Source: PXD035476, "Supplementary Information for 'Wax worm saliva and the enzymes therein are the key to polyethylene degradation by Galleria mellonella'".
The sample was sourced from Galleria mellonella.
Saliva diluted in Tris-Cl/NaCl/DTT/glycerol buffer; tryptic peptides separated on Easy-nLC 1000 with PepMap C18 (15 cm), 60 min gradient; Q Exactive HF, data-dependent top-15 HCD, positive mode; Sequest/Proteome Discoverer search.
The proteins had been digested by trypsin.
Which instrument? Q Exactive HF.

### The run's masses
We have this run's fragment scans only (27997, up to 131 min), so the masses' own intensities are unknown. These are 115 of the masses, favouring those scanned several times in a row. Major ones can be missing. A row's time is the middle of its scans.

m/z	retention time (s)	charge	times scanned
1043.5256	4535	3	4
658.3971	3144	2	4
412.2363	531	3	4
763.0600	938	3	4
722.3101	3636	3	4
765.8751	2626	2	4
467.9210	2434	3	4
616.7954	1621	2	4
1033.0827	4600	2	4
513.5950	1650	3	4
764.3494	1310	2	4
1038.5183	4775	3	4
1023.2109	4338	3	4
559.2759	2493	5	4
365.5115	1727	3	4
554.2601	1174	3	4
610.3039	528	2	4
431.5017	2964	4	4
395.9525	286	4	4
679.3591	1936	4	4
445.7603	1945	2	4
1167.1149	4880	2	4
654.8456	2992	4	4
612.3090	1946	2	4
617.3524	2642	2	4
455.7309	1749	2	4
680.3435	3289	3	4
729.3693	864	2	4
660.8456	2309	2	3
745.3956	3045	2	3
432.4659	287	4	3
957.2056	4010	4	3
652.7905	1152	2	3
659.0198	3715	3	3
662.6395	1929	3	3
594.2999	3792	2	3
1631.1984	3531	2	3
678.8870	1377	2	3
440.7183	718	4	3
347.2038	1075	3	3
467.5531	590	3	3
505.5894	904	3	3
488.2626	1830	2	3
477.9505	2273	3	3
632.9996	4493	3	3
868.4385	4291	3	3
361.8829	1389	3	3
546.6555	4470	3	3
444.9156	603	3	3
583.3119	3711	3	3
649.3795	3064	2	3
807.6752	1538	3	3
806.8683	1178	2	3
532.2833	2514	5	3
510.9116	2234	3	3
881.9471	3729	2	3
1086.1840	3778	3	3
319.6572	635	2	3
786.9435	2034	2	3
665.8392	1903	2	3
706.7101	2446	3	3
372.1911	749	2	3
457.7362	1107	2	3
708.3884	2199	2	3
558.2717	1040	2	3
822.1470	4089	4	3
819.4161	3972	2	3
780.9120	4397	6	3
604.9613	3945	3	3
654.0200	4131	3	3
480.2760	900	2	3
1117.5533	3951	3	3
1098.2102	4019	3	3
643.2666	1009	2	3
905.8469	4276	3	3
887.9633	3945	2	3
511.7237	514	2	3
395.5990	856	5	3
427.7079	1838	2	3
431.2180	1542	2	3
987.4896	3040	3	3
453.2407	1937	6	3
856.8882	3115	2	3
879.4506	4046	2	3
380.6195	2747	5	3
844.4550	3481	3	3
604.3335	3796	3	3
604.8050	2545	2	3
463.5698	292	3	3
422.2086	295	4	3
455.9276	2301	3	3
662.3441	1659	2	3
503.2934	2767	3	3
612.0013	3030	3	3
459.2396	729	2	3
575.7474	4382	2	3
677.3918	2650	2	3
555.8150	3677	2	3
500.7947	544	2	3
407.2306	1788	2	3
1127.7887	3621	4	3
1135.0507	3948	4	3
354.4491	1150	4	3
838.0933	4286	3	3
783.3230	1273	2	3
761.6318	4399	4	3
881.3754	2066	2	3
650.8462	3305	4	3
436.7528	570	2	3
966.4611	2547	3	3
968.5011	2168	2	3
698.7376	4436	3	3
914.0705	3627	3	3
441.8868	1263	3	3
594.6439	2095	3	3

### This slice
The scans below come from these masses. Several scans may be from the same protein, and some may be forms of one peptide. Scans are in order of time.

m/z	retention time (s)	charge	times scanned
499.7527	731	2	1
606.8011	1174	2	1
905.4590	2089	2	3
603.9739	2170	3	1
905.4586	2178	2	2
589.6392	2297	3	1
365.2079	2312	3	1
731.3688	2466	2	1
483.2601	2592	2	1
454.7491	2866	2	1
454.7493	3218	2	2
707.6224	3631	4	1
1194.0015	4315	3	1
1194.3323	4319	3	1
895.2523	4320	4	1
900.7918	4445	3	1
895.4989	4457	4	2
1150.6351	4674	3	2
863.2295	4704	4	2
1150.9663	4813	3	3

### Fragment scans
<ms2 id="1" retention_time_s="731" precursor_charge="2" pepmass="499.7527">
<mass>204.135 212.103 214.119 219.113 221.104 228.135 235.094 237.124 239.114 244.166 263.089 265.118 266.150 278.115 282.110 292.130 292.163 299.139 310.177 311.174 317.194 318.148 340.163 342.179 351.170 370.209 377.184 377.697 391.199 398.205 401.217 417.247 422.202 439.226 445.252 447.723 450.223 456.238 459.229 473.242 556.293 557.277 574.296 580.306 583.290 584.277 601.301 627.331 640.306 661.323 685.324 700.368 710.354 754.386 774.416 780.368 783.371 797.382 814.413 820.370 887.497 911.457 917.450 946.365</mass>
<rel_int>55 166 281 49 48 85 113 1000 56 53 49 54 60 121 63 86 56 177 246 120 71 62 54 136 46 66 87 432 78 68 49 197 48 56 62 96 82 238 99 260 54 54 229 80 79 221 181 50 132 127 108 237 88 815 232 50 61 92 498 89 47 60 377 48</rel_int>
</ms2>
Best hit: SPNVQYYK
Confidence in the match: high
Runners-up: none
Peak assignments:
| m/z | ion |
|---|---|
| 310.177 | y2 |
| 473.242 | y3 |
| 601.301 | y4 |
| 700.368 | y5 |
| 814.413 | y6 |
| 911.457 | y7 |
| 456.238 | y7^2 |
| 299.139 | b3 |
| 398.205 | b4 |
| 583.290 | y4-H2O |
| 584.277 | y4-NH3 |
| 342.179 | y5-NH3^2 |
| 797.382 | y6-NH3 |
| 447.723 | y7-NH3^2 |
| 282.110 | b3-NH3 |
| 370.209 | a4 |
| 311.174 | internal-PNV |
| 391.199 | internal-VQY |

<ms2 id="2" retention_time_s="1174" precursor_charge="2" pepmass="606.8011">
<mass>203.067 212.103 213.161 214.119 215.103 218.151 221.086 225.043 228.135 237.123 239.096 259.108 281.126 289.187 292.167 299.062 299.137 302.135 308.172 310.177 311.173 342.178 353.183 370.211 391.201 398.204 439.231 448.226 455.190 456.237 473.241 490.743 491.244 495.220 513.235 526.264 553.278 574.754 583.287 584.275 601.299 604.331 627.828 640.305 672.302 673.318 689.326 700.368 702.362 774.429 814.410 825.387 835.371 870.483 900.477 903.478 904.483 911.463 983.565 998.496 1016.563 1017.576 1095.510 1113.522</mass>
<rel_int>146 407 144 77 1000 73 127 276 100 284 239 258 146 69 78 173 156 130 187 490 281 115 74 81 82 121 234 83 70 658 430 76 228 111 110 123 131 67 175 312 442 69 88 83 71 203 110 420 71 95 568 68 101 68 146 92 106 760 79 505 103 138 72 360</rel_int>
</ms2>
Against scan 1, the neutral mass is about 214.10 Da heavier. Recurring here: scan 1's y2, y3, y4, y5, y6, y7 and y7^2. Moved by the same mass: that scan's b3 to 513.235 (b5 here).
Best hit: VDSPNVQYYK
Confidence in the match: high
Runners-up: none
Peak assignments:
| m/z | ion |
|---|---|
| 310.177 | y2 |
| 473.241 | y3 |
| 601.299 | y4 |
| 700.368 | y5 |
| 814.410 | y6 |
| 911.463 | y7 |
| 456.237 | y7^2 |
| 998.496 | y8 |
| 1113.522 | y9 |
| 215.103 | b2 |
| 302.135 | b3 |
| 513.235 | b5 |
| 292.167 | y2-H2O |
| 583.287 | y4-H2O |
| 584.275 | y4-NH3 |
| 342.178 | y5-NH3^2 |
| 490.743 | y8-H2O^2 |
| 1095.510 | y9-H2O |
| 495.220 | b5-H2O |
| 203.067 | internal-DS |
| 212.103 | internal-PN |
| 214.119 | internal-NV |
| 228.135 | internal-VQ |
| 281.126 | internal-SPN-H2O |
| 299.137 | internal-SPN |
| 311.173 | internal-PNV |
| 391.201 | internal-VQY |
| 398.204 | internal-SPNV |
| 439.231 | internal-PNVQ |
| 455.190 | internal-QYY |

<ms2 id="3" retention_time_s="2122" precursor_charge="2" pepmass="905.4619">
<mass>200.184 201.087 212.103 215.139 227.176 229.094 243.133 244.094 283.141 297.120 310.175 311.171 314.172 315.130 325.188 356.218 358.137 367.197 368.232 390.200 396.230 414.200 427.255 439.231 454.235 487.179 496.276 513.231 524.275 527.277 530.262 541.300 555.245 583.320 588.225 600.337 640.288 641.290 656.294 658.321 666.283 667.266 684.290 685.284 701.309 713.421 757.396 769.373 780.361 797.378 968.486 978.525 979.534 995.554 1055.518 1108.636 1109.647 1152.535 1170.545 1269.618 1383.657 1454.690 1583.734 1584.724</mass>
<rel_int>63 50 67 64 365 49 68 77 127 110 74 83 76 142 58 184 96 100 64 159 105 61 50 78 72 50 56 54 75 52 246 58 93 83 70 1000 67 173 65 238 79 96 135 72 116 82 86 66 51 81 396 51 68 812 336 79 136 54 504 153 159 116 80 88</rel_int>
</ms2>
Best hit: unassigned

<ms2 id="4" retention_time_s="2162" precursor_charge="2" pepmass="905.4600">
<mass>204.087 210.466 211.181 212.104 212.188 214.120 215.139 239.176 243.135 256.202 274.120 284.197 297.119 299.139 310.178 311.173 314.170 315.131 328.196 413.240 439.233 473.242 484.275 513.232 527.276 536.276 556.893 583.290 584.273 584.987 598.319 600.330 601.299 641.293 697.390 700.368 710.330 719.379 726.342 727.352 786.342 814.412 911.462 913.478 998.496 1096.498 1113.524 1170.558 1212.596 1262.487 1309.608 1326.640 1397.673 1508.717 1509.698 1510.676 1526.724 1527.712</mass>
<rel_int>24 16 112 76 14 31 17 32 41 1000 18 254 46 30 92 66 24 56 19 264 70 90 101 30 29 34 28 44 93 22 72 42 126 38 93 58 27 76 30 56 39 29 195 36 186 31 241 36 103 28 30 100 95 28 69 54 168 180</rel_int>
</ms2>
Against scan 2, the neutral mass is about 597.32 Da heavier. Shared peaks include that scan's y2, y3, y4, y5, y6, y7, y8 and y9.
Best hit: (cam)-LIEANVDSPNVQYYK
Confidence in the match: medium
Runners-up: none
Peak assignments:
| m/z | ion |
|---|---|
| 310.178 | y2 |
| 473.242 | y3 |
| 601.299 | y4 |
| 700.368 | y5 |
| 814.412 | y6 |
| 911.462 | y7 |
| 998.496 | y8 |
| 1113.524 | y9 |
| 1212.596 | y10 |
| 1326.640 | y11 |
| 1397.673 | y12 |
| 1526.724 | y13 |
| 284.197 | b2 |
| 413.240 | b3 |
| 484.275 | b4 |
| 598.319 | b5 |
| 697.390 | b6 |
| 583.290 | y4-H2O |
| 584.273 | y4-NH3 |
| 1096.498 | y9-NH3 |
| 1309.608 | y11-NH3 |
| 1508.717 | y13-H2O |
| 1509.698 | y13-NH3 |
| 256.202 | a2 |
| 212.104 | internal-PN |
| 214.120 | internal-NV |
| 215.139 | internal-IE-CO |
| 243.135 | internal-IE |
| 297.119 | internal-EAN-H2O |
| 311.173 | internal-PNV |
| 314.170 | internal-IEA |
| 315.131 | internal-EAN |
| 439.233 | internal-PNVQ |

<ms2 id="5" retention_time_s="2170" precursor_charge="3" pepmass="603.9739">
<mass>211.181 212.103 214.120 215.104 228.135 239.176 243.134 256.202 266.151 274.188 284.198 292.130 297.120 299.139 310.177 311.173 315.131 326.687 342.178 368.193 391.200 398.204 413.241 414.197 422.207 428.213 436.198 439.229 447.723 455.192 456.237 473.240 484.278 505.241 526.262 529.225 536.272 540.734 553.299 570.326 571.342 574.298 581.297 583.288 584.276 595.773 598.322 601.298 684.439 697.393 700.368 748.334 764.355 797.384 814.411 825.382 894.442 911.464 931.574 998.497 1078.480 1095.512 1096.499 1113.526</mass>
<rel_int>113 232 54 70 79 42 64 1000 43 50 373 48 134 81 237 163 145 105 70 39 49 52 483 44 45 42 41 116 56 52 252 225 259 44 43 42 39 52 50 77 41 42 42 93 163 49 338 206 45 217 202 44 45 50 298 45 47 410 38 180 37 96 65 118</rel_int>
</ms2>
Relative to scan 2, this peptide measures about 597.31 Da heavier. Recurring here: that scan's y3, y4, y5, y6, y7, y7^2, y8 and y9.
Best hit: (cam)-LIEANVDSPNVQYYK
Confidence in the match: medium
Runners-up: none
Peak assignments:
| m/z | ion |
|---|---|
| 310.177 | y2 |
| 473.240 | y3 |
| 601.298 | y4 |
| 700.368 | y5 |
| 814.411 | y6 |
| 911.464 | y7 |
| 456.237 | y7^2 |
| 998.497 | y8 |
| 1113.526 | y9 |
| 284.198 | b2 |
| 413.241 | b3 |
| 484.278 | b4 |
| 598.322 | b5 |
| 697.393 | b6 |
| 583.288 | y4-H2O |
| 584.276 | y4-NH3 |
| 342.178 | y5-NH3^2 |
| 797.384 | y6-NH3 |
| 894.442 | y7-NH3 |
| 447.723 | y7-NH3^2 |
| 1095.512 | y9-H2O |
| 1096.499 | y9-NH3 |
| 581.297 | b5-NH3 |
| 256.202 | a2 |
| 570.326 | a5 |
| 212.103 | internal-PN |
| 214.120 | internal-NV |
| 215.104 | internal-VD |
| 228.135 | internal-VQ |
| 243.134 | internal-IE |
| 292.130 | internal-QY |
| 297.120 | internal-EAN-H2O |
| 311.173 | internal-PNV |
| 315.131 | internal-EAN |
| 391.200 | internal-VQY |
| 398.204 | internal-SPNV |
| 414.197 | internal-EANV |
| 428.213 | internal-IEAN |
| 439.229 | internal-PNVQ |
| 455.192 | internal-QYY |
| 505.241 | internal-NVQY |

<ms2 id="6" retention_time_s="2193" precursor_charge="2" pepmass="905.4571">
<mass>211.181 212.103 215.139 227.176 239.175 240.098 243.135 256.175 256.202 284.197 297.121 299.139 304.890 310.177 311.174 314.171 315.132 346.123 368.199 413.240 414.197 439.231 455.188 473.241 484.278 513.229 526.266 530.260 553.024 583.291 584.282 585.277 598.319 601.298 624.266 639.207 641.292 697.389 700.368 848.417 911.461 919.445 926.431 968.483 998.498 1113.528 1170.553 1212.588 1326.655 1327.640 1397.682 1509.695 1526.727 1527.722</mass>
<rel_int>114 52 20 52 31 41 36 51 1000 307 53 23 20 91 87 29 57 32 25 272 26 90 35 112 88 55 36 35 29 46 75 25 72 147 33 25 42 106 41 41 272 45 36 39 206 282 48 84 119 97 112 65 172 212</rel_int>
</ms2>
Against scan 2, this peptide measures about 597.31 Da heavier. The peaks in common include that scan's y2, y3, y4, y5, y7, y8 and y9.
Best hit: (cam)-LIEANVDSPNVQYYK
Confidence in the match: medium
Runners-up: none
Peak assignments:
| m/z | ion |
|---|---|
| 310.177 | y2 |
| 473.241 | y3 |
| 601.298 | y4 |
| 700.368 | y5 |
| 911.461 | y7 |
| 998.498 | y8 |
| 1113.528 | y9 |
| 1212.588 | y10 |
| 1397.682 | y12 |
| 1526.727 | y13 |
| 284.197 | b2 |
| 413.240 | b3 |
| 484.278 | b4 |
| 598.319 | b5 |
| 697.389 | b6 |
| 583.291 | y4-H2O |
| 1509.695 | y13-NH3 |
| 256.202 | a2 |
| 212.103 | internal-PN |
| 215.139 | internal-IE-CO |
| 243.135 | internal-IE |
| 297.121 | internal-EAN-H2O |
| 311.174 | internal-PNV |
| 314.171 | internal-IEA |
| 315.132 | internal-EAN |
| 414.197 | internal-EANV |
| 439.231 | internal-PNVQ |
| 1527.722 | y13+i |

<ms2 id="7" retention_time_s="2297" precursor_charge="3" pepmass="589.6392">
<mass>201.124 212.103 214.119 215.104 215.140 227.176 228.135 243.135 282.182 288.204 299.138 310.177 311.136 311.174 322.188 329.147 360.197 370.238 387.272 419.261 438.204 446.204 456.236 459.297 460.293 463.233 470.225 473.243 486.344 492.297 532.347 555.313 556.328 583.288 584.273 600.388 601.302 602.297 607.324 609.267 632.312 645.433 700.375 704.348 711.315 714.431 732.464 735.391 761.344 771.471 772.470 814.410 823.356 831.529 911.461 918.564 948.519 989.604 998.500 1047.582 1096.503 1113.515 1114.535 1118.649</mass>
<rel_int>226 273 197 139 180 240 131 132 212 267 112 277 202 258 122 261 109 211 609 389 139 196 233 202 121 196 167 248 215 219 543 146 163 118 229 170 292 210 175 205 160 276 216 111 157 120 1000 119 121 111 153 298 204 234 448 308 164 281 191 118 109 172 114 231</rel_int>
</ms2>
Relative to scan 2, the neutral mass is about 554.31 Da heavier. Recurring here: that scan's y3, y4, y5, y6, y7, y7^2, y8 and y9.
Best hit: LIE(me)ANVDSPNVQYYK
Confidence in the match: fairly high
Runners-up: none
Peak assignments:
| m/z | ion |
|---|---|
| 310.177 | y2 |
| 473.243 | y3 |
| 601.302 | y4 |
| 700.375 | y5 |
| 814.410 | y6 |
| 911.461 | y7 |
| 456.236 | y7^2 |
| 998.500 | y8 |
| 1113.515 | y9 |
| 227.176 | b2 |
| 370.238 | b3 |
| 555.313 | b5 |
| 583.288 | y4-H2O |
| 584.273 | y4-NH3 |
| 1096.503 | y9-NH3 |
| 299.138 | internal-SPN |
| 311.136 | internal-E(me)AN-H2O |
| 311.174 | internal-PNV |
| 329.147 | internal-E(me)AN |
| 602.297 | internal-PNVQY |

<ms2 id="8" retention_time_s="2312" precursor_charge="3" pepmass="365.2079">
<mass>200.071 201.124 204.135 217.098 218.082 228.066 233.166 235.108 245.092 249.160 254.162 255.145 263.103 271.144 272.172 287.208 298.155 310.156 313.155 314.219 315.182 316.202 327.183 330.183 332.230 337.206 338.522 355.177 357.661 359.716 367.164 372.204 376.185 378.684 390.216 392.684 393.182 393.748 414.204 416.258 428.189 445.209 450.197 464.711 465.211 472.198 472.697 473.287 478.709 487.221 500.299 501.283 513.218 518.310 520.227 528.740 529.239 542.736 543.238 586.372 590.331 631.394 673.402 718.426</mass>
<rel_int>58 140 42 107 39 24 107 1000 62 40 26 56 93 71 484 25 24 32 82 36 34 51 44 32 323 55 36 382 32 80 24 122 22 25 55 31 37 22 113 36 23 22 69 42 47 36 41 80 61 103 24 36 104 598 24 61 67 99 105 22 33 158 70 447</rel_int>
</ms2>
Best hit: DFISIWKK(cam)
Confidence in the match: low
Runners-up: DFISIWK(cam)K - very low
Same sequence; the site is what is uncertain.
Peak assignments for the first candidate:
| m/z | ion |
|---|---|
| 204.135 | y1 |
| 332.230 | y2 |
| 518.310 | y3 |
| 631.394 | y4 |
| 316.202 | y4^2 |
| 718.426 | y5 |
| 359.716 | y5^2 |
| 416.258 | y6^2 |
| 263.103 | b2 |
| 376.185 | b3 |
| 314.219 | y2-H2O |
| 500.299 | y3-H2O |
| 501.283 | y3-NH3 |
| 245.092 | b2-H2O |
| 445.209 | b4-H2O |
| 235.108 | a2 |
| 201.124 | internal-IS |
| 315.182 | internal-WK |

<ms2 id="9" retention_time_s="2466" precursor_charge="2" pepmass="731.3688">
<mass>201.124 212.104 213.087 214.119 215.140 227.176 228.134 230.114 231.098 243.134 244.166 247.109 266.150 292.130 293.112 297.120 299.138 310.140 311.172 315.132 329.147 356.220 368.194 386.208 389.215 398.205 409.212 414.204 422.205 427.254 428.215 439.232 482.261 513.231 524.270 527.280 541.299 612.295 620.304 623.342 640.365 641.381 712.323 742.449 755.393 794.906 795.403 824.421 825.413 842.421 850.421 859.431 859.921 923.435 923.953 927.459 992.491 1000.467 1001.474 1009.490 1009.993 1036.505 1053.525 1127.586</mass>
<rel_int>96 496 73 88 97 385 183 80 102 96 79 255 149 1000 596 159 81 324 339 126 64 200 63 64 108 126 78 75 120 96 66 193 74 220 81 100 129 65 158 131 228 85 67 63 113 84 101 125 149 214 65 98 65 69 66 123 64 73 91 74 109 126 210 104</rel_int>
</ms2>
Best hit: LIEANVDSPNVQY
Confidence in the match: high
Runners-up: none
Peak assignments:
| m/z | ion |
|---|---|
| 310.140 | y2 |
| 409.212 | y3 |
| 620.304 | y5 |
| 227.176 | b2 |
| 356.220 | b3 |
| 427.254 | b4 |
| 541.299 | b5 |
| 640.365 | b6 |
| 755.393 | b7 |
| 842.421 | b8 |
| 1053.525 | b10 |
| 292.130 | y2-H2O |
| 293.112 | y2-NH3 |
| 524.270 | b5-NH3 |
| 623.342 | b6-NH3 |
| 824.421 | b8-H2O |
| 825.413 | b8-NH3 |
| 1036.505 | b10-NH3 |
| 297.120 | internal-EAN-H2O |
| 299.138 | internal-SPN |
| 311.172 | internal-PNV |
| 315.132 | internal-EAN |
| 329.147 | internal-NVD |
| 398.205 | internal-SPNV |
| 428.215 | internal-IEAN |
| 439.232 | internal-PNVQ |

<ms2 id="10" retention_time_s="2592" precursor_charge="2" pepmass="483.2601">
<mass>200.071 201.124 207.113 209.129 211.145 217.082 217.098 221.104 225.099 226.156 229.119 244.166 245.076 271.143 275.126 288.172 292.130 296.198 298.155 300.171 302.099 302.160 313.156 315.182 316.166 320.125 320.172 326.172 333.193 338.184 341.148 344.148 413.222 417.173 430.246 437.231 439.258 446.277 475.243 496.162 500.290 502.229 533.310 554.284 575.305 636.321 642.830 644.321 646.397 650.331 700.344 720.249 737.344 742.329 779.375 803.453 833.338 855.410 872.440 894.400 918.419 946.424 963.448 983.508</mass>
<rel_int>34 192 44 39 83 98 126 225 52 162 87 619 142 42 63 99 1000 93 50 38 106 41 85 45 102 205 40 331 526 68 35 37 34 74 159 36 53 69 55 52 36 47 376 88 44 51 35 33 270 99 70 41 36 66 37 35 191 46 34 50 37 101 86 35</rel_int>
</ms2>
Best hit: (cam)-DFISIWK
Confidence in the match: low
Runners-up: D(cam)FISIWK - very low
Same sequence; the site is what is uncertain.
Peak assignments for the first candidate:
| m/z | ion |
|---|---|
| 333.193 | y2 |
| 446.277 | y3 |
| 533.310 | y4 |
| 646.397 | y5 |
| 320.125 | b2 |
| 315.182 | y2-H2O |
| 316.166 | y2-NH3 |
| 502.229 | b4-H2O |
| 292.130 | a2 |
| 500.290 | internal-ISIW |

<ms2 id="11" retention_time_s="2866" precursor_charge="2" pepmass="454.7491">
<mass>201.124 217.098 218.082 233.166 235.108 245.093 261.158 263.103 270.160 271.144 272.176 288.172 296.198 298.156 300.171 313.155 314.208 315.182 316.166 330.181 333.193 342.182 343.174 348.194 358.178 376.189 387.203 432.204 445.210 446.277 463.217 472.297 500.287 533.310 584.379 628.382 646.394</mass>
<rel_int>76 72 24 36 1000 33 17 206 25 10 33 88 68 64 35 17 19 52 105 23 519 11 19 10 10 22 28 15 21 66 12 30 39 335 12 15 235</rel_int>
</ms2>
Best hit: DFISIWK
Confidence in the match: high
Runners-up: none
Peak assignments:
| m/z | ion |
|---|---|
| 333.193 | y2 |
| 446.277 | y3 |
| 533.310 | y4 |
| 646.394 | y5 |
| 263.103 | b2 |
| 376.189 | b3 |
| 463.217 | b4 |
| 315.182 | y2-H2O |
| 316.166 | y2-NH3 |
| 628.382 | y5-H2O |
| 245.093 | b2-H2O |
| 358.178 | b3-H2O |
| 445.210 | b4-H2O |
| 235.108 | a2 |
| 348.194 | a3 |
| 201.124 | internal-IS |
| 233.166 | internal-FI-CO |
| 261.158 | internal-FI |
| 272.176 | internal-IW-CO |
| 296.198 | internal-ISI-H2O |
| 300.171 | internal-IW |
| 314.208 | internal-ISI |
| 387.203 | internal-SIW |
| 500.287 | internal-ISIW |

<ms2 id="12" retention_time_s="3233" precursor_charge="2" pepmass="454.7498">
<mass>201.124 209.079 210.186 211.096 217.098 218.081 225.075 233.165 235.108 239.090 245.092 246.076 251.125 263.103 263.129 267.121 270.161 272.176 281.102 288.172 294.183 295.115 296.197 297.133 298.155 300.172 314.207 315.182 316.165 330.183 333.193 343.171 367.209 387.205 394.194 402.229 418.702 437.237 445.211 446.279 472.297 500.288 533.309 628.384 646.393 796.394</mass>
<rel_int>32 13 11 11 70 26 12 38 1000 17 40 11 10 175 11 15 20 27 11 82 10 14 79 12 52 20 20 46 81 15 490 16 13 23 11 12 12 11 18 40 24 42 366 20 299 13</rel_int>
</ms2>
The same precursor as scan 11, but 6 min later. Recurring here: that scan's b2, y2, y3, y4 and y5.
Best hit: DFISIWK
Confidence in the match: high
Runners-up: none
Peak assignments:
| m/z | ion |
|---|---|
| 333.193 | y2 |
| 446.279 | y3 |
| 533.309 | y4 |
| 646.393 | y5 |
| 263.103 | b2 |
| 315.182 | y2-H2O |
| 316.165 | y2-NH3 |
| 628.384 | y5-H2O |
| 245.092 | b2-H2O |
| 445.211 | b4-H2O |
| 235.108 | a2 |
| 201.124 | internal-IS |
| 272.176 | internal-IW-CO |
| 296.197 | internal-ISI-H2O |
| 300.172 | internal-IW |
| 314.207 | internal-ISI |
| 387.205 | internal-SIW |
| 500.288 | internal-ISIW |

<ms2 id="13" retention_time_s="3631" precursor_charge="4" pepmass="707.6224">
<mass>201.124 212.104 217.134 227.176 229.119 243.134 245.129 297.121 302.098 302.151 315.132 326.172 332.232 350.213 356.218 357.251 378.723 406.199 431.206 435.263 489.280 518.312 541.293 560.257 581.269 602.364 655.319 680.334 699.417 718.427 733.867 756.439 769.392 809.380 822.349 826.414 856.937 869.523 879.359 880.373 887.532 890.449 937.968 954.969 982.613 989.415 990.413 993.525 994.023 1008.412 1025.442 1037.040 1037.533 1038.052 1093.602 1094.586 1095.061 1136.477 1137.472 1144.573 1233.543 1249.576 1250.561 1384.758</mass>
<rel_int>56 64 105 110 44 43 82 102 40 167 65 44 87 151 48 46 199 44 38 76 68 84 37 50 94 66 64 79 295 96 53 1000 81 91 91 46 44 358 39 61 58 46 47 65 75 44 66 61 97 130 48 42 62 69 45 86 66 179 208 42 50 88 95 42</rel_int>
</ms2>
Best hit: LIEANVDSPNVQYYKDFISIWK(cam)K
Confidence in the match: very low
Runners-up: none
Peak assignments:
| m/z | ion |
|---|---|
| 332.232 | y2 |
| 518.312 | y3 |
| 718.427 | y5 |
| 1093.602 | y8 |
| 1384.758 | y10 |
| 993.525 | y15^2 |
| 1037.040 | y16^2 |
| 227.176 | b2 |
| 356.218 | b3 |
| 541.293 | b5 |
| 994.023 | y15^2+i |
| 1037.533 | y16^2+i |

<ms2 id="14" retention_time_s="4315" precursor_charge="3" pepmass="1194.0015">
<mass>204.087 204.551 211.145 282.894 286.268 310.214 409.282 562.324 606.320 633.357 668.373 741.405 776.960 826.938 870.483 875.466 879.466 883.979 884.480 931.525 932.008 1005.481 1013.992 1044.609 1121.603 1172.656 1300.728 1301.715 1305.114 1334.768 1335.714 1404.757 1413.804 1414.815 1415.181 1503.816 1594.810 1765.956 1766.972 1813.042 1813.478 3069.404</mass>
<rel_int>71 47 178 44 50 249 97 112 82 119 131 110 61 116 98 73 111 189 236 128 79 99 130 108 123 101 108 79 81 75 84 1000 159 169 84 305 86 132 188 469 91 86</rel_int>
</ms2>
Best hit: KVLGNSLVHESVAFNGIPLVVPSVLEQYQTALR isolated at M+2
Confidence in the match: fairly high
Runners-up: none
Peak assignments:
| m/z | ion |
|---|---|
| 879.466 | y7 |
| 1121.603 | y9 |
| 1404.757 | y12 |
| 1503.816 | y13 |
| 1813.042 | y16 |
| 1334.768 | b13 |
| 741.405 | b14^2 |
| 826.938 | b16^2 |
| 1765.956 | b17 |
| 932.008 | b18^2 |
| 211.145 | b2-NH3 |
| 931.525 | b9-NH3 |
| 310.214 | internal-PLV |
| 409.282 | internal-PLVV |
| 1766.972 | b17+i |

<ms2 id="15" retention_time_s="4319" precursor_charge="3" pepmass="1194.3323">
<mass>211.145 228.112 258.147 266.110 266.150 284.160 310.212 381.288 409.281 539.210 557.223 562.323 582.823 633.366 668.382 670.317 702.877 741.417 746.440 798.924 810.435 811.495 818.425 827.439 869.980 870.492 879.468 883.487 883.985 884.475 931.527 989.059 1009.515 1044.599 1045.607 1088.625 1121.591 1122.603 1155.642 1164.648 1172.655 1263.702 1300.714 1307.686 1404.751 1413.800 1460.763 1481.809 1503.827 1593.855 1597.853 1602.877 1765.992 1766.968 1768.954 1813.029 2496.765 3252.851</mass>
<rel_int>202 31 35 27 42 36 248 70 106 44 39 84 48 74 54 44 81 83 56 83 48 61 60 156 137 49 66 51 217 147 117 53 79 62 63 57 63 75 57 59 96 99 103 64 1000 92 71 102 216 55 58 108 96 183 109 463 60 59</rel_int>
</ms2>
Best hit: KVLGNSLVHESVAFN(deam)GIPLVVPSVLEQYQTALR isolated at M+2
Confidence in the match: fairly high
Runners-up: none
Peak assignments:
| m/z | ion |
|---|---|
| 879.468 | y7 |
| 1121.591 | y9 |
| 1307.686 | y11 |
| 1404.751 | y12 |
| 702.877 | y12^2 |
| 1503.827 | y13 |
| 1602.877 | y14 |
| 1813.029 | y16 |
| 811.495 | b8 |
| 1164.648 | b11 |
| 582.823 | b11^2 |
| 1263.702 | b12 |
| 1481.809 | b14 |
| 741.417 | b14^2 |
| 798.924 | b15^2 |
| 827.439 | b16^2 |
| 1766.968 | b17 |
| 883.985 | b17^2 |
| 989.059 | b19^2 |
| 211.145 | b2-NH3 |
| 931.527 | b9-NH3 |
| 818.425 | b16-H2O^2 |
| 258.147 | internal-SVA |
| 266.150 | internal-VPS-H2O |
| 284.160 | internal-VPS |
| 310.212 | internal-PLV |
| 409.281 | internal-PLVV |
| 1122.603 | y9+i |

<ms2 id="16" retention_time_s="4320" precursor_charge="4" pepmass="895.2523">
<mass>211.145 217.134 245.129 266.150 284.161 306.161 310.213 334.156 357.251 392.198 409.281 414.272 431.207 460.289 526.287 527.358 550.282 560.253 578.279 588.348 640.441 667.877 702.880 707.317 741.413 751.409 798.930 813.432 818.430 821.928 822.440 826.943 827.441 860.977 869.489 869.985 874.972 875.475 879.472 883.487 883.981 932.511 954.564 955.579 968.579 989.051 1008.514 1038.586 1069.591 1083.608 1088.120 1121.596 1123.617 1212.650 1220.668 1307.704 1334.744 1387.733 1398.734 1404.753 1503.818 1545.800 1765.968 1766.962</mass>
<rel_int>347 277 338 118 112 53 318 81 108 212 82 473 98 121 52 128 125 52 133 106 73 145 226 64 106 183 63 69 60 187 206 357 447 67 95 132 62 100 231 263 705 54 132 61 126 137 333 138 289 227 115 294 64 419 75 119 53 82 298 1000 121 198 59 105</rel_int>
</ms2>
Best hit: KVLGNSLVHESVAFNGIPLVVPSVLEQYQTALR
Confidence in the match: fairly high
Runners-up: none
Peak assignments:
| m/z | ion |
|---|---|
| 460.289 | y4 |
| 588.348 | y5 |
| 751.409 | y6 |
| 879.472 | y7 |
| 1008.514 | y8 |
| 1121.596 | y9 |
| 1220.668 | y10 |
| 1307.704 | y11 |
| 1404.753 | y12 |
| 702.880 | y12^2 |
| 1503.818 | y13 |
| 1334.744 | b13 |
| 667.877 | b13^2 |
| 741.413 | b14^2 |
| 826.943 | b16^2 |
| 1765.968 | b17 |
| 883.487 | b17^2 |
| 1387.733 | y12-NH3 |
| 211.145 | b2-NH3 |
| 818.430 | b16-NH3^2 |
| 874.972 | b17-NH3^2 |
| 266.150 | internal-VPS-H2O |
| 284.161 | internal-VPS |
| 310.213 | internal-PLV |
| 409.281 | internal-PLVV |
| 526.287 | internal-PSVLE |
| 827.441 | b16^2+i |
| 875.475 | b17-NH3^2+i |
| 1766.962 | b17+i |

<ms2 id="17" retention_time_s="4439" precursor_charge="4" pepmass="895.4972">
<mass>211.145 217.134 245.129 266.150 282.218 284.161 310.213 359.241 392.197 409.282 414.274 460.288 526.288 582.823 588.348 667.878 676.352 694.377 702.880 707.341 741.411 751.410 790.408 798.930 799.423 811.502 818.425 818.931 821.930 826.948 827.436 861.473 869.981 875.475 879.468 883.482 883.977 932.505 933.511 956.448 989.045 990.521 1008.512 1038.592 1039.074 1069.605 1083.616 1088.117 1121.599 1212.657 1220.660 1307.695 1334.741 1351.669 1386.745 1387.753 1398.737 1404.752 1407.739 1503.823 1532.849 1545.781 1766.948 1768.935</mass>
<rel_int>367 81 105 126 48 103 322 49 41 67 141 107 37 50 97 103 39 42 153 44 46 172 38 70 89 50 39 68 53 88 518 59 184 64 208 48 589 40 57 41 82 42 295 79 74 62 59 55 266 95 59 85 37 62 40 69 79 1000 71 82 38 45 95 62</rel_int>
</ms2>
Against scan 16, the neutral mass is about 0.98 Da heavier. Recurring here: scan 16's y7, y8, y9, y10, y11, y12, y12^2 and y13. Shifted by that mass, divided by the ion's charge: that scan's b16^2 to 827.436, b17 to 1766.948, b17^2 to 883.977.
Best hit: KVLGNSLVHESVAFN(deam)GIPLVVPSVLEQYQTALR
Confidence in the match: high
Runners-up: none
Peak assignments:
| m/z | ion |
|---|---|
| 359.241 | y3 |
| 460.288 | y4 |
| 588.348 | y5 |
| 751.410 | y6 |
| 879.468 | y7 |
| 1008.512 | y8 |
| 1121.599 | y9 |
| 1220.660 | y10 |
| 1307.695 | y11 |
| 1404.752 | y12 |
| 702.880 | y12^2 |
| 1503.823 | y13 |
| 811.502 | b8 |
| 582.823 | b11^2 |
| 1334.741 | b13 |
| 667.878 | b13^2 |
| 741.411 | b14^2 |
| 798.930 | b15^2 |
| 827.436 | b16^2 |
| 1766.948 | b17 |
| 883.977 | b17^2 |
| 932.505 | b18^2 |
| 989.045 | b19^2 |
| 1088.117 | b21^2 |
| 1386.745 | y12-H2O |
| 211.145 | b2-NH3 |
| 790.408 | b15-NH3^2 |
| 818.425 | b16-H2O^2 |
| 266.150 | internal-VPS-H2O |
| 284.161 | internal-VPS |
| 310.213 | internal-PLV |
| 409.282 | internal-PLVV |
| 526.288 | internal-PSVLE |
| 818.931 | b16-H2O^2+i |

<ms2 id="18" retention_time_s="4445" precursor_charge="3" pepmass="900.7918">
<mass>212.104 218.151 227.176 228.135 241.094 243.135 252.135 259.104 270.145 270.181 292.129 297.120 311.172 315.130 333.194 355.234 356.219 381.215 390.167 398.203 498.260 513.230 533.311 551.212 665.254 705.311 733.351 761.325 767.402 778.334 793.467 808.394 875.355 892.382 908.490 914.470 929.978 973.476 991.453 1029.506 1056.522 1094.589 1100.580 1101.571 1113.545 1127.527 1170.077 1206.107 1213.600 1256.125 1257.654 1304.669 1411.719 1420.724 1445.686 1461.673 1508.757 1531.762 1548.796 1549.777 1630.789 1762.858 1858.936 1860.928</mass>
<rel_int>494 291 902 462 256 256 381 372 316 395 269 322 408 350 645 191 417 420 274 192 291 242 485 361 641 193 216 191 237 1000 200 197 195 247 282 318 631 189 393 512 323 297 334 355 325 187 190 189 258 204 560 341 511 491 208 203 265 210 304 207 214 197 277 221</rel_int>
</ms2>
Against scan 9, the neutral mass is about 1238.63 Da heavier. Recurring here: that scan's b2 and b3. Shifted by that mass: scan 9's y2 to 1548.796 (y11 here), y5 to 1858.936 (y14 here).
Best hit: LIEANVDSPNVQYYK(cm)DFISIWK
Confidence in the match: medium
Runners-up: none
Peak assignments:
| m/z | ion |
|---|---|
| 333.194 | y2 |
| 533.311 | y4 |
| 793.467 | y6 |
| 908.490 | y7 |
| 1094.589 | y8 |
| 1257.654 | y9 |
| 1420.724 | y10 |
| 1548.796 | y11 |
| 1858.936 | y14 |
| 929.978 | y14^2 |
| 227.176 | b2 |
| 356.219 | b3 |
| 1531.762 | y11-NH3 |
| 297.120 | internal-EAN-H2O |
| 311.172 | internal-PNV |
| 315.130 | internal-EAN |
| 398.203 | internal-SPNV |

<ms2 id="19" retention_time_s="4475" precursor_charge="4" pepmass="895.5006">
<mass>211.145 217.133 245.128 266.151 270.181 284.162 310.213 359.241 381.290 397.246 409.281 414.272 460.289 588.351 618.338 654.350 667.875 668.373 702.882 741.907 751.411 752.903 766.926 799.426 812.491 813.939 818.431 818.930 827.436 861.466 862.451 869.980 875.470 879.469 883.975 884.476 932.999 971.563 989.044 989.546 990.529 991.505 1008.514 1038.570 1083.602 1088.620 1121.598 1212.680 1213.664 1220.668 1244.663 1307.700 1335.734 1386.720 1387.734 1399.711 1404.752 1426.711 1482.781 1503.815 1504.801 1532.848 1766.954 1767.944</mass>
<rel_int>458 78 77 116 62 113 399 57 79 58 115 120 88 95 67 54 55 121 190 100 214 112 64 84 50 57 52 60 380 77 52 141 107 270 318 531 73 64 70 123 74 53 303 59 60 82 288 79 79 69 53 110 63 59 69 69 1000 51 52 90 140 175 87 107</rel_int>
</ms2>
Same precursor as scan 17. A modification may sit on another residue here, which would move the fragments between the two sites. Shared peaks include scan 17's y7, y8, y9, y10, y11, y12, y12^2 and y13.
Best hit: KVLGN(deam)SLVHESVAFNGIPLVVPSVLEQYQTALR
Confidence in the match: fairly high
Runners-up: none
Peak assignments:
| m/z | ion |
|---|---|
| 359.241 | y3 |
| 460.289 | y4 |
| 588.351 | y5 |
| 751.411 | y6 |
| 879.469 | y7 |
| 1008.514 | y8 |
| 1121.598 | y9 |
| 1220.668 | y10 |
| 1307.700 | y11 |
| 654.350 | y11^2 |
| 1404.752 | y12 |
| 702.882 | y12^2 |
| 1503.815 | y13 |
| 812.491 | b8 |
| 1335.734 | b13 |
| 668.373 | b13^2 |
| 1482.781 | b14 |
| 741.907 | b14^2 |
| 827.436 | b16^2 |
| 1766.954 | b17 |
| 883.975 | b17^2 |
| 989.044 | b19^2 |
| 1038.570 | b20^2 |
| 861.466 | y7-H2O |
| 862.451 | y7-NH3 |
| 1387.734 | y12-NH3 |
| 211.145 | b2-NH3 |
| 818.431 | b16-H2O^2 |
| 818.930 | b16-NH3^2 |
| 875.470 | b17-NH3^2 |
| 266.151 | internal-VPS-H2O |
| 270.181 | internal-VLG |
| 284.162 | internal-VPS |
| 310.213 | internal-PLV |
| 397.246 | internal-PSVL |
| 409.281 | internal-PLVV |
| 884.476 | b17^2+i |
| 989.546 | b19^2+i |
| 1767.944 | b17+i |

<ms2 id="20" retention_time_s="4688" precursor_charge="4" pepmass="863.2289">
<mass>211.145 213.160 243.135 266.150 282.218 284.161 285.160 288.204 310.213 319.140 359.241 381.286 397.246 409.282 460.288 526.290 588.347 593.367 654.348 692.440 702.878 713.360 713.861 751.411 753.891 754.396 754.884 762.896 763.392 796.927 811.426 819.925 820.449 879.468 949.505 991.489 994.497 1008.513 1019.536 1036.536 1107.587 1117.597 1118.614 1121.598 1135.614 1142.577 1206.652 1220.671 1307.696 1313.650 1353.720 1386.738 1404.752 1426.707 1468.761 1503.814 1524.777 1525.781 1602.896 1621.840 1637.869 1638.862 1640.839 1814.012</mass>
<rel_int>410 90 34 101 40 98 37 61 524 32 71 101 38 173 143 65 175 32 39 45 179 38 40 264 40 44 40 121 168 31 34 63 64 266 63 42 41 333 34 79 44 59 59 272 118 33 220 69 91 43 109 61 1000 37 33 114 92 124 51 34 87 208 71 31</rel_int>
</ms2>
Relative to scan 16, this peptide measures about 128.09 Da lighter. The peaks in common include scan 16's y7, y8, y9, y10, y11, y12, y12^2 and y13. Shifted by that mass, divided by the ion's charge: scan 16's b13 to 1206.652 (b12 here), b16^2 to 762.896 (b15^2 here), b17 to 1637.869 (b16 here).
Best hit: VLGNSLVHESVAFNGIPLVVPSVLEQYQTALR
Confidence in the match: high
Runners-up: none
Peak assignments:
| m/z | ion |
|---|---|
| 288.204 | y2 |
| 359.241 | y3 |
| 460.288 | y4 |
| 588.347 | y5 |
| 751.411 | y6 |
| 879.468 | y7 |
| 1008.513 | y8 |
| 1121.598 | y9 |
| 1220.671 | y10 |
| 1307.696 | y11 |
| 654.348 | y11^2 |
| 1404.752 | y12 |
| 702.878 | y12^2 |
| 1503.814 | y13 |
| 1602.896 | y14 |
| 213.160 | b2 |
| 949.505 | b9 |
| 1036.536 | b10 |
| 1135.614 | b11 |
| 1206.652 | b12 |
| 1353.720 | b13 |
| 1524.777 | b15 |
| 762.896 | b15^2 |
| 1637.869 | b16 |
| 991.489 | y8-NH3 |
| 1386.738 | y12-H2O |
| 753.891 | b15-H2O^2 |
| 211.145 | internal-IP |
| 243.135 | internal-LE |
| 266.150 | internal-VPS-H2O |
| 284.161 | internal-VPS |
| 310.213 | internal-PLV |
| 319.140 | internal-FNG |
| 397.246 | internal-PSVL |
| 409.282 | internal-PLVV |
| 526.290 | internal-PSVLE |
| 593.367 | internal-PLVVPS |
| 754.396 | b15-H2O^2+i |
| 763.392 | b15^2+i |
| 1525.781 | b15+i |

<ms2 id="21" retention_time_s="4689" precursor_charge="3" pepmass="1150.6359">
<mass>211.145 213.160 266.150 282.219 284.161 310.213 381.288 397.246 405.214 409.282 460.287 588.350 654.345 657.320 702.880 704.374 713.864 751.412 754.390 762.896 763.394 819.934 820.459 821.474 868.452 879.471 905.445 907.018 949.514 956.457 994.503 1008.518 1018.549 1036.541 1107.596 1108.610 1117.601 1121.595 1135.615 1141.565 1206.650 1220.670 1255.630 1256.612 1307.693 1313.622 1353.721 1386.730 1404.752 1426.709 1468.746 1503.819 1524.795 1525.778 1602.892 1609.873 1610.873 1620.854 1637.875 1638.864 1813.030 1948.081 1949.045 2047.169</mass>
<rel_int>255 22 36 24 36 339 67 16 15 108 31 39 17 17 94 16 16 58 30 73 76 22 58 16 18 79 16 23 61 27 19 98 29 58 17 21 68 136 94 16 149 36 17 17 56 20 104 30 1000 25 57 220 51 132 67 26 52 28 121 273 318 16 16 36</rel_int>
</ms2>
Same neutral mass as scan 20, at another charge and at about the same time. Recurring here: scan 20's y8, y9, y10, y11, y12, y12^2, y13 and y14.
Best hit: VLGNSLVHESVAFNGIPLVVPSVLEQYQTALR
Confidence in the match: high
Runners-up: none
Peak assignments:
| m/z | ion |
|---|---|
| 460.287 | y4 |
| 588.350 | y5 |
| 751.412 | y6 |
| 879.471 | y7 |
| 1008.518 | y8 |
| 1121.595 | y9 |
| 1220.670 | y10 |
| 1307.693 | y11 |
| 1404.752 | y12 |
| 702.880 | y12^2 |
| 1503.819 | y13 |
| 1602.892 | y14 |
| 1813.030 | y16 |
| 907.018 | y16^2 |
| 213.160 | b2 |
| 949.514 | b9 |
| 1036.541 | b10 |
| 1135.615 | b11 |
| 1206.650 | b12 |
| 1353.721 | b13 |
| 1524.795 | b15 |
| 762.896 | b15^2 |
| 1637.875 | b16 |
| 1386.730 | y12-H2O |
| 1610.873 | y30-NH3^2 |
| 1117.601 | b11-H2O |
| 754.390 | b15-NH3^2 |
| 1620.854 | b16-NH3 |
| 1609.873 | a16 |
| 211.145 | internal-IP |
| 266.150 | internal-VPS-H2O |
| 284.161 | internal-VPS |
| 310.213 | internal-PLV |
| 397.246 | internal-PSVL |
| 405.214 | internal-SVAF |
| 409.282 | internal-PLVV |
| 654.345 | internal-PSVLEQ |
| 763.394 | b15^2+i |

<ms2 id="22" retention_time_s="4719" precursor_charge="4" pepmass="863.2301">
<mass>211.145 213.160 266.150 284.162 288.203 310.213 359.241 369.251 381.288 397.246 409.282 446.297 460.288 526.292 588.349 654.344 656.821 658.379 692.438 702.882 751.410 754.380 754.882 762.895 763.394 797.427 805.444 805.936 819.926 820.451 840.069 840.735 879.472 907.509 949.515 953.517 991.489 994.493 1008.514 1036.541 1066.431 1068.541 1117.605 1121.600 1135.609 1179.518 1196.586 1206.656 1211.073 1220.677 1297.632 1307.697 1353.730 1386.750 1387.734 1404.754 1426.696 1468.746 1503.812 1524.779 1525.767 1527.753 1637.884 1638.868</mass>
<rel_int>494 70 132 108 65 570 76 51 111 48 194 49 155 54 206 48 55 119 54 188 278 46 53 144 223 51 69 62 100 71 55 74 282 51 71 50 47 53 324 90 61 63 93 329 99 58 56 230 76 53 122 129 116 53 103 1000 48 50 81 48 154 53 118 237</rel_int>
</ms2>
The same precursor as scan 20. Recurring here: scan 20's y8, y9, y10, y11, y11^2, y12, y12^2 and y13.
Best hit: VLGNSLVHESVAFNGIPLVVPSVLEQYQTALR
Confidence in the match: high
Runners-up: none
Peak assignments:
| m/z | ion |
|---|---|
| 288.203 | y2 |
| 359.241 | y3 |
| 460.288 | y4 |
| 588.349 | y5 |
| 751.410 | y6 |
| 879.472 | y7 |
| 1008.514 | y8 |
| 1121.600 | y9 |
| 1220.677 | y10 |
| 1307.697 | y11 |
| 654.344 | y11^2 |
| 1404.754 | y12 |
| 702.882 | y12^2 |
| 1503.812 | y13 |
| 1117.605 | y31^3 |
| 213.160 | b2 |
| 949.515 | b9 |
| 1036.541 | b10 |
| 1135.609 | b11 |
| 1206.656 | b12 |
| 1353.730 | b13 |
| 1524.779 | b15 |
| 762.895 | b15^2 |
| 1637.884 | b16 |
| 991.489 | y8-NH3 |
| 1386.750 | y12-H2O |
| 1387.734 | y12-NH3 |
| 754.380 | b15-NH3^2 |
| 211.145 | internal-IP |
| 266.150 | internal-VPS-H2O |
| 284.162 | internal-VPS |
| 310.213 | internal-PLV |
| 397.246 | internal-PSVL |
| 409.282 | internal-PLVV |
| 526.292 | internal-PSVLE |
| 754.882 | b15-NH3^2+i |
| 763.394 | b15^2+i |

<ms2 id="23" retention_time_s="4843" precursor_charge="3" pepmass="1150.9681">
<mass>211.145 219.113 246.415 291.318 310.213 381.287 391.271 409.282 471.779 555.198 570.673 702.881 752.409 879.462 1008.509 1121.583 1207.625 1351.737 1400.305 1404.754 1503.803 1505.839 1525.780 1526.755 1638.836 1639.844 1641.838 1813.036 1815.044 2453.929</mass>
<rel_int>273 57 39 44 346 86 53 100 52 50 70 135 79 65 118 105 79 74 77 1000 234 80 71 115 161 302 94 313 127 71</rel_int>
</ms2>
Relative to scan 22, this peptide measures about 0.99 Da heavier. The peaks in common include that scan's y7, y8, y9, y12, y12^2 and y13. Shifted by that mass: that scan's b12 to 1207.625, b15 to 1525.780.
Best hit: VLGN(deam)SLVHESVAFNGIPLVVPSVLEQYQTALR
Confidence in the match: low
Runners-up: VLGNSLVHESVAFN(deam)GIPLVVPSVLEQYQTALR - very low
Same sequence; the site is what is uncertain.
Peak assignments for the first candidate:
| m/z | ion |
|---|---|
| 879.462 | y7 |
| 1008.509 | y8 |
| 1121.583 | y9 |
| 1404.754 | y12 |
| 702.881 | y12^2 |
| 1503.803 | y13 |
| 752.409 | y13^2 |
| 1813.036 | y16 |
| 1207.625 | b12 |
| 1525.780 | b15 |
| 1638.836 | b16 |
| 211.145 | internal-IP |
| 219.113 | internal-AF |
| 310.213 | internal-PLV |
| 409.282 | internal-PLVV |
| 1639.844 | b16+i |

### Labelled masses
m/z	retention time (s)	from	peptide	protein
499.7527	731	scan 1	SPNVQYYK	Acidic juvenile hormone-suppressible protein 1 (A0ABM3N002)
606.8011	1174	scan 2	VDSPNVQYYK	Acidic juvenile hormone-suppressible protein 1 (A0ABM3N002)
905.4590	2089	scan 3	unknown	-
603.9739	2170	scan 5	(cam)-LIEANVDSPNVQYYK (uncertain)	Acidic juvenile hormone-suppressible protein 1 (A0ABM3N002), if the peptide is right
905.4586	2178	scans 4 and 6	(cam)-LIEANVDSPNVQYYK (uncertain)	Acidic juvenile hormone-suppressible protein 1 (A0ABM3N002), if the peptide is right
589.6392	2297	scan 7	LIE(me)ANVDSPNVQYYK	Acidic juvenile hormone-suppressible protein 1 (A0ABM3N002)
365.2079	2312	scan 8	DFISIWKK(cam) (only a guess)	Acidic juvenile hormone-suppressible protein 1 (A0ABM3N002), if the peptide is right
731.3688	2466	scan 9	LIEANVDSPNVQY	Acidic juvenile hormone-suppressible protein 1 (A0ABM3N002)
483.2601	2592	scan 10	(cam)-DFISIWK (uncertain)	Acidic juvenile hormone-suppressible protein 1 (A0ABM3N002), if the peptide is right
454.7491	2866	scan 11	DFISIWK	Acidic juvenile hormone-suppressible protein 1 (A0ABM3N002)
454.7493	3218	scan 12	DFISIWK	Acidic juvenile hormone-suppressible protein 1 (A0ABM3N002)
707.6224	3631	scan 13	LIEANVDSPNVQYYKDFISIWK(cam)K (only a guess)	Acidic juvenile hormone-suppressible protein 1 (A0ABM3N002), if the peptide is right
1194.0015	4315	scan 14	KVLGNSLVHESVAFNGIPLVVPSVLEQYQTALR isolated at M+2	Acidic juvenile hormone-suppressible protein 1 (A0ABM3N002)
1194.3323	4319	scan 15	KVLGNSLVHESVAFN(deam)GIPLVVPSVLEQYQTALR isolated at M+2	Acidic juvenile hormone-suppressible protein 1 (A0ABM3N002)
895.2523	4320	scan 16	KVLGNSLVHESVAFNGIPLVVPSVLEQYQTALR	Acidic juvenile hormone-suppressible protein 1 (A0ABM3N002)
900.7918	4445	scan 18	LIEANVDSPNVQYYK(cm)DFISIWK (uncertain)	Acidic juvenile hormone-suppressible protein 1 (A0ABM3N002), if the peptide is right
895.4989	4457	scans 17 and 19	KVLGNSLVHESVAFN(deam)GIPLVVPSVLEQYQTALR	Acidic juvenile hormone-suppressible protein 1 (A0ABM3N002)
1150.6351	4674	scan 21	VLGNSLVHESVAFNGIPLVVPSVLEQYQTALR	Acidic juvenile hormone-suppressible protein 1 (A0ABM3N002)
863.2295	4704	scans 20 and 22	VLGNSLVHESVAFNGIPLVVPSVLEQYQTALR	Acidic juvenile hormone-suppressible protein 1 (A0ABM3N002)
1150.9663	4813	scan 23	VLGN(deam)SLVHESVAFNGIPLVVPSVLEQYQTALR (uncertain)	Acidic juvenile hormone-suppressible protein 1 (A0ABM3N002), if the peptide is right

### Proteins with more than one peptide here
- Scans 1, 2, 7, 9, 11, 12, 14, 15, 16, 17, 19, 20, 21 and 22: 7 peptides of Acidic juvenile hormone-suppressible protein 1 (LOC113516266, A0ABM3N002). These scans cover residues 368-422 of its 706 residues. Scans 4, 5, 6, 8, 10, 13, 18 and 23 may belong here too.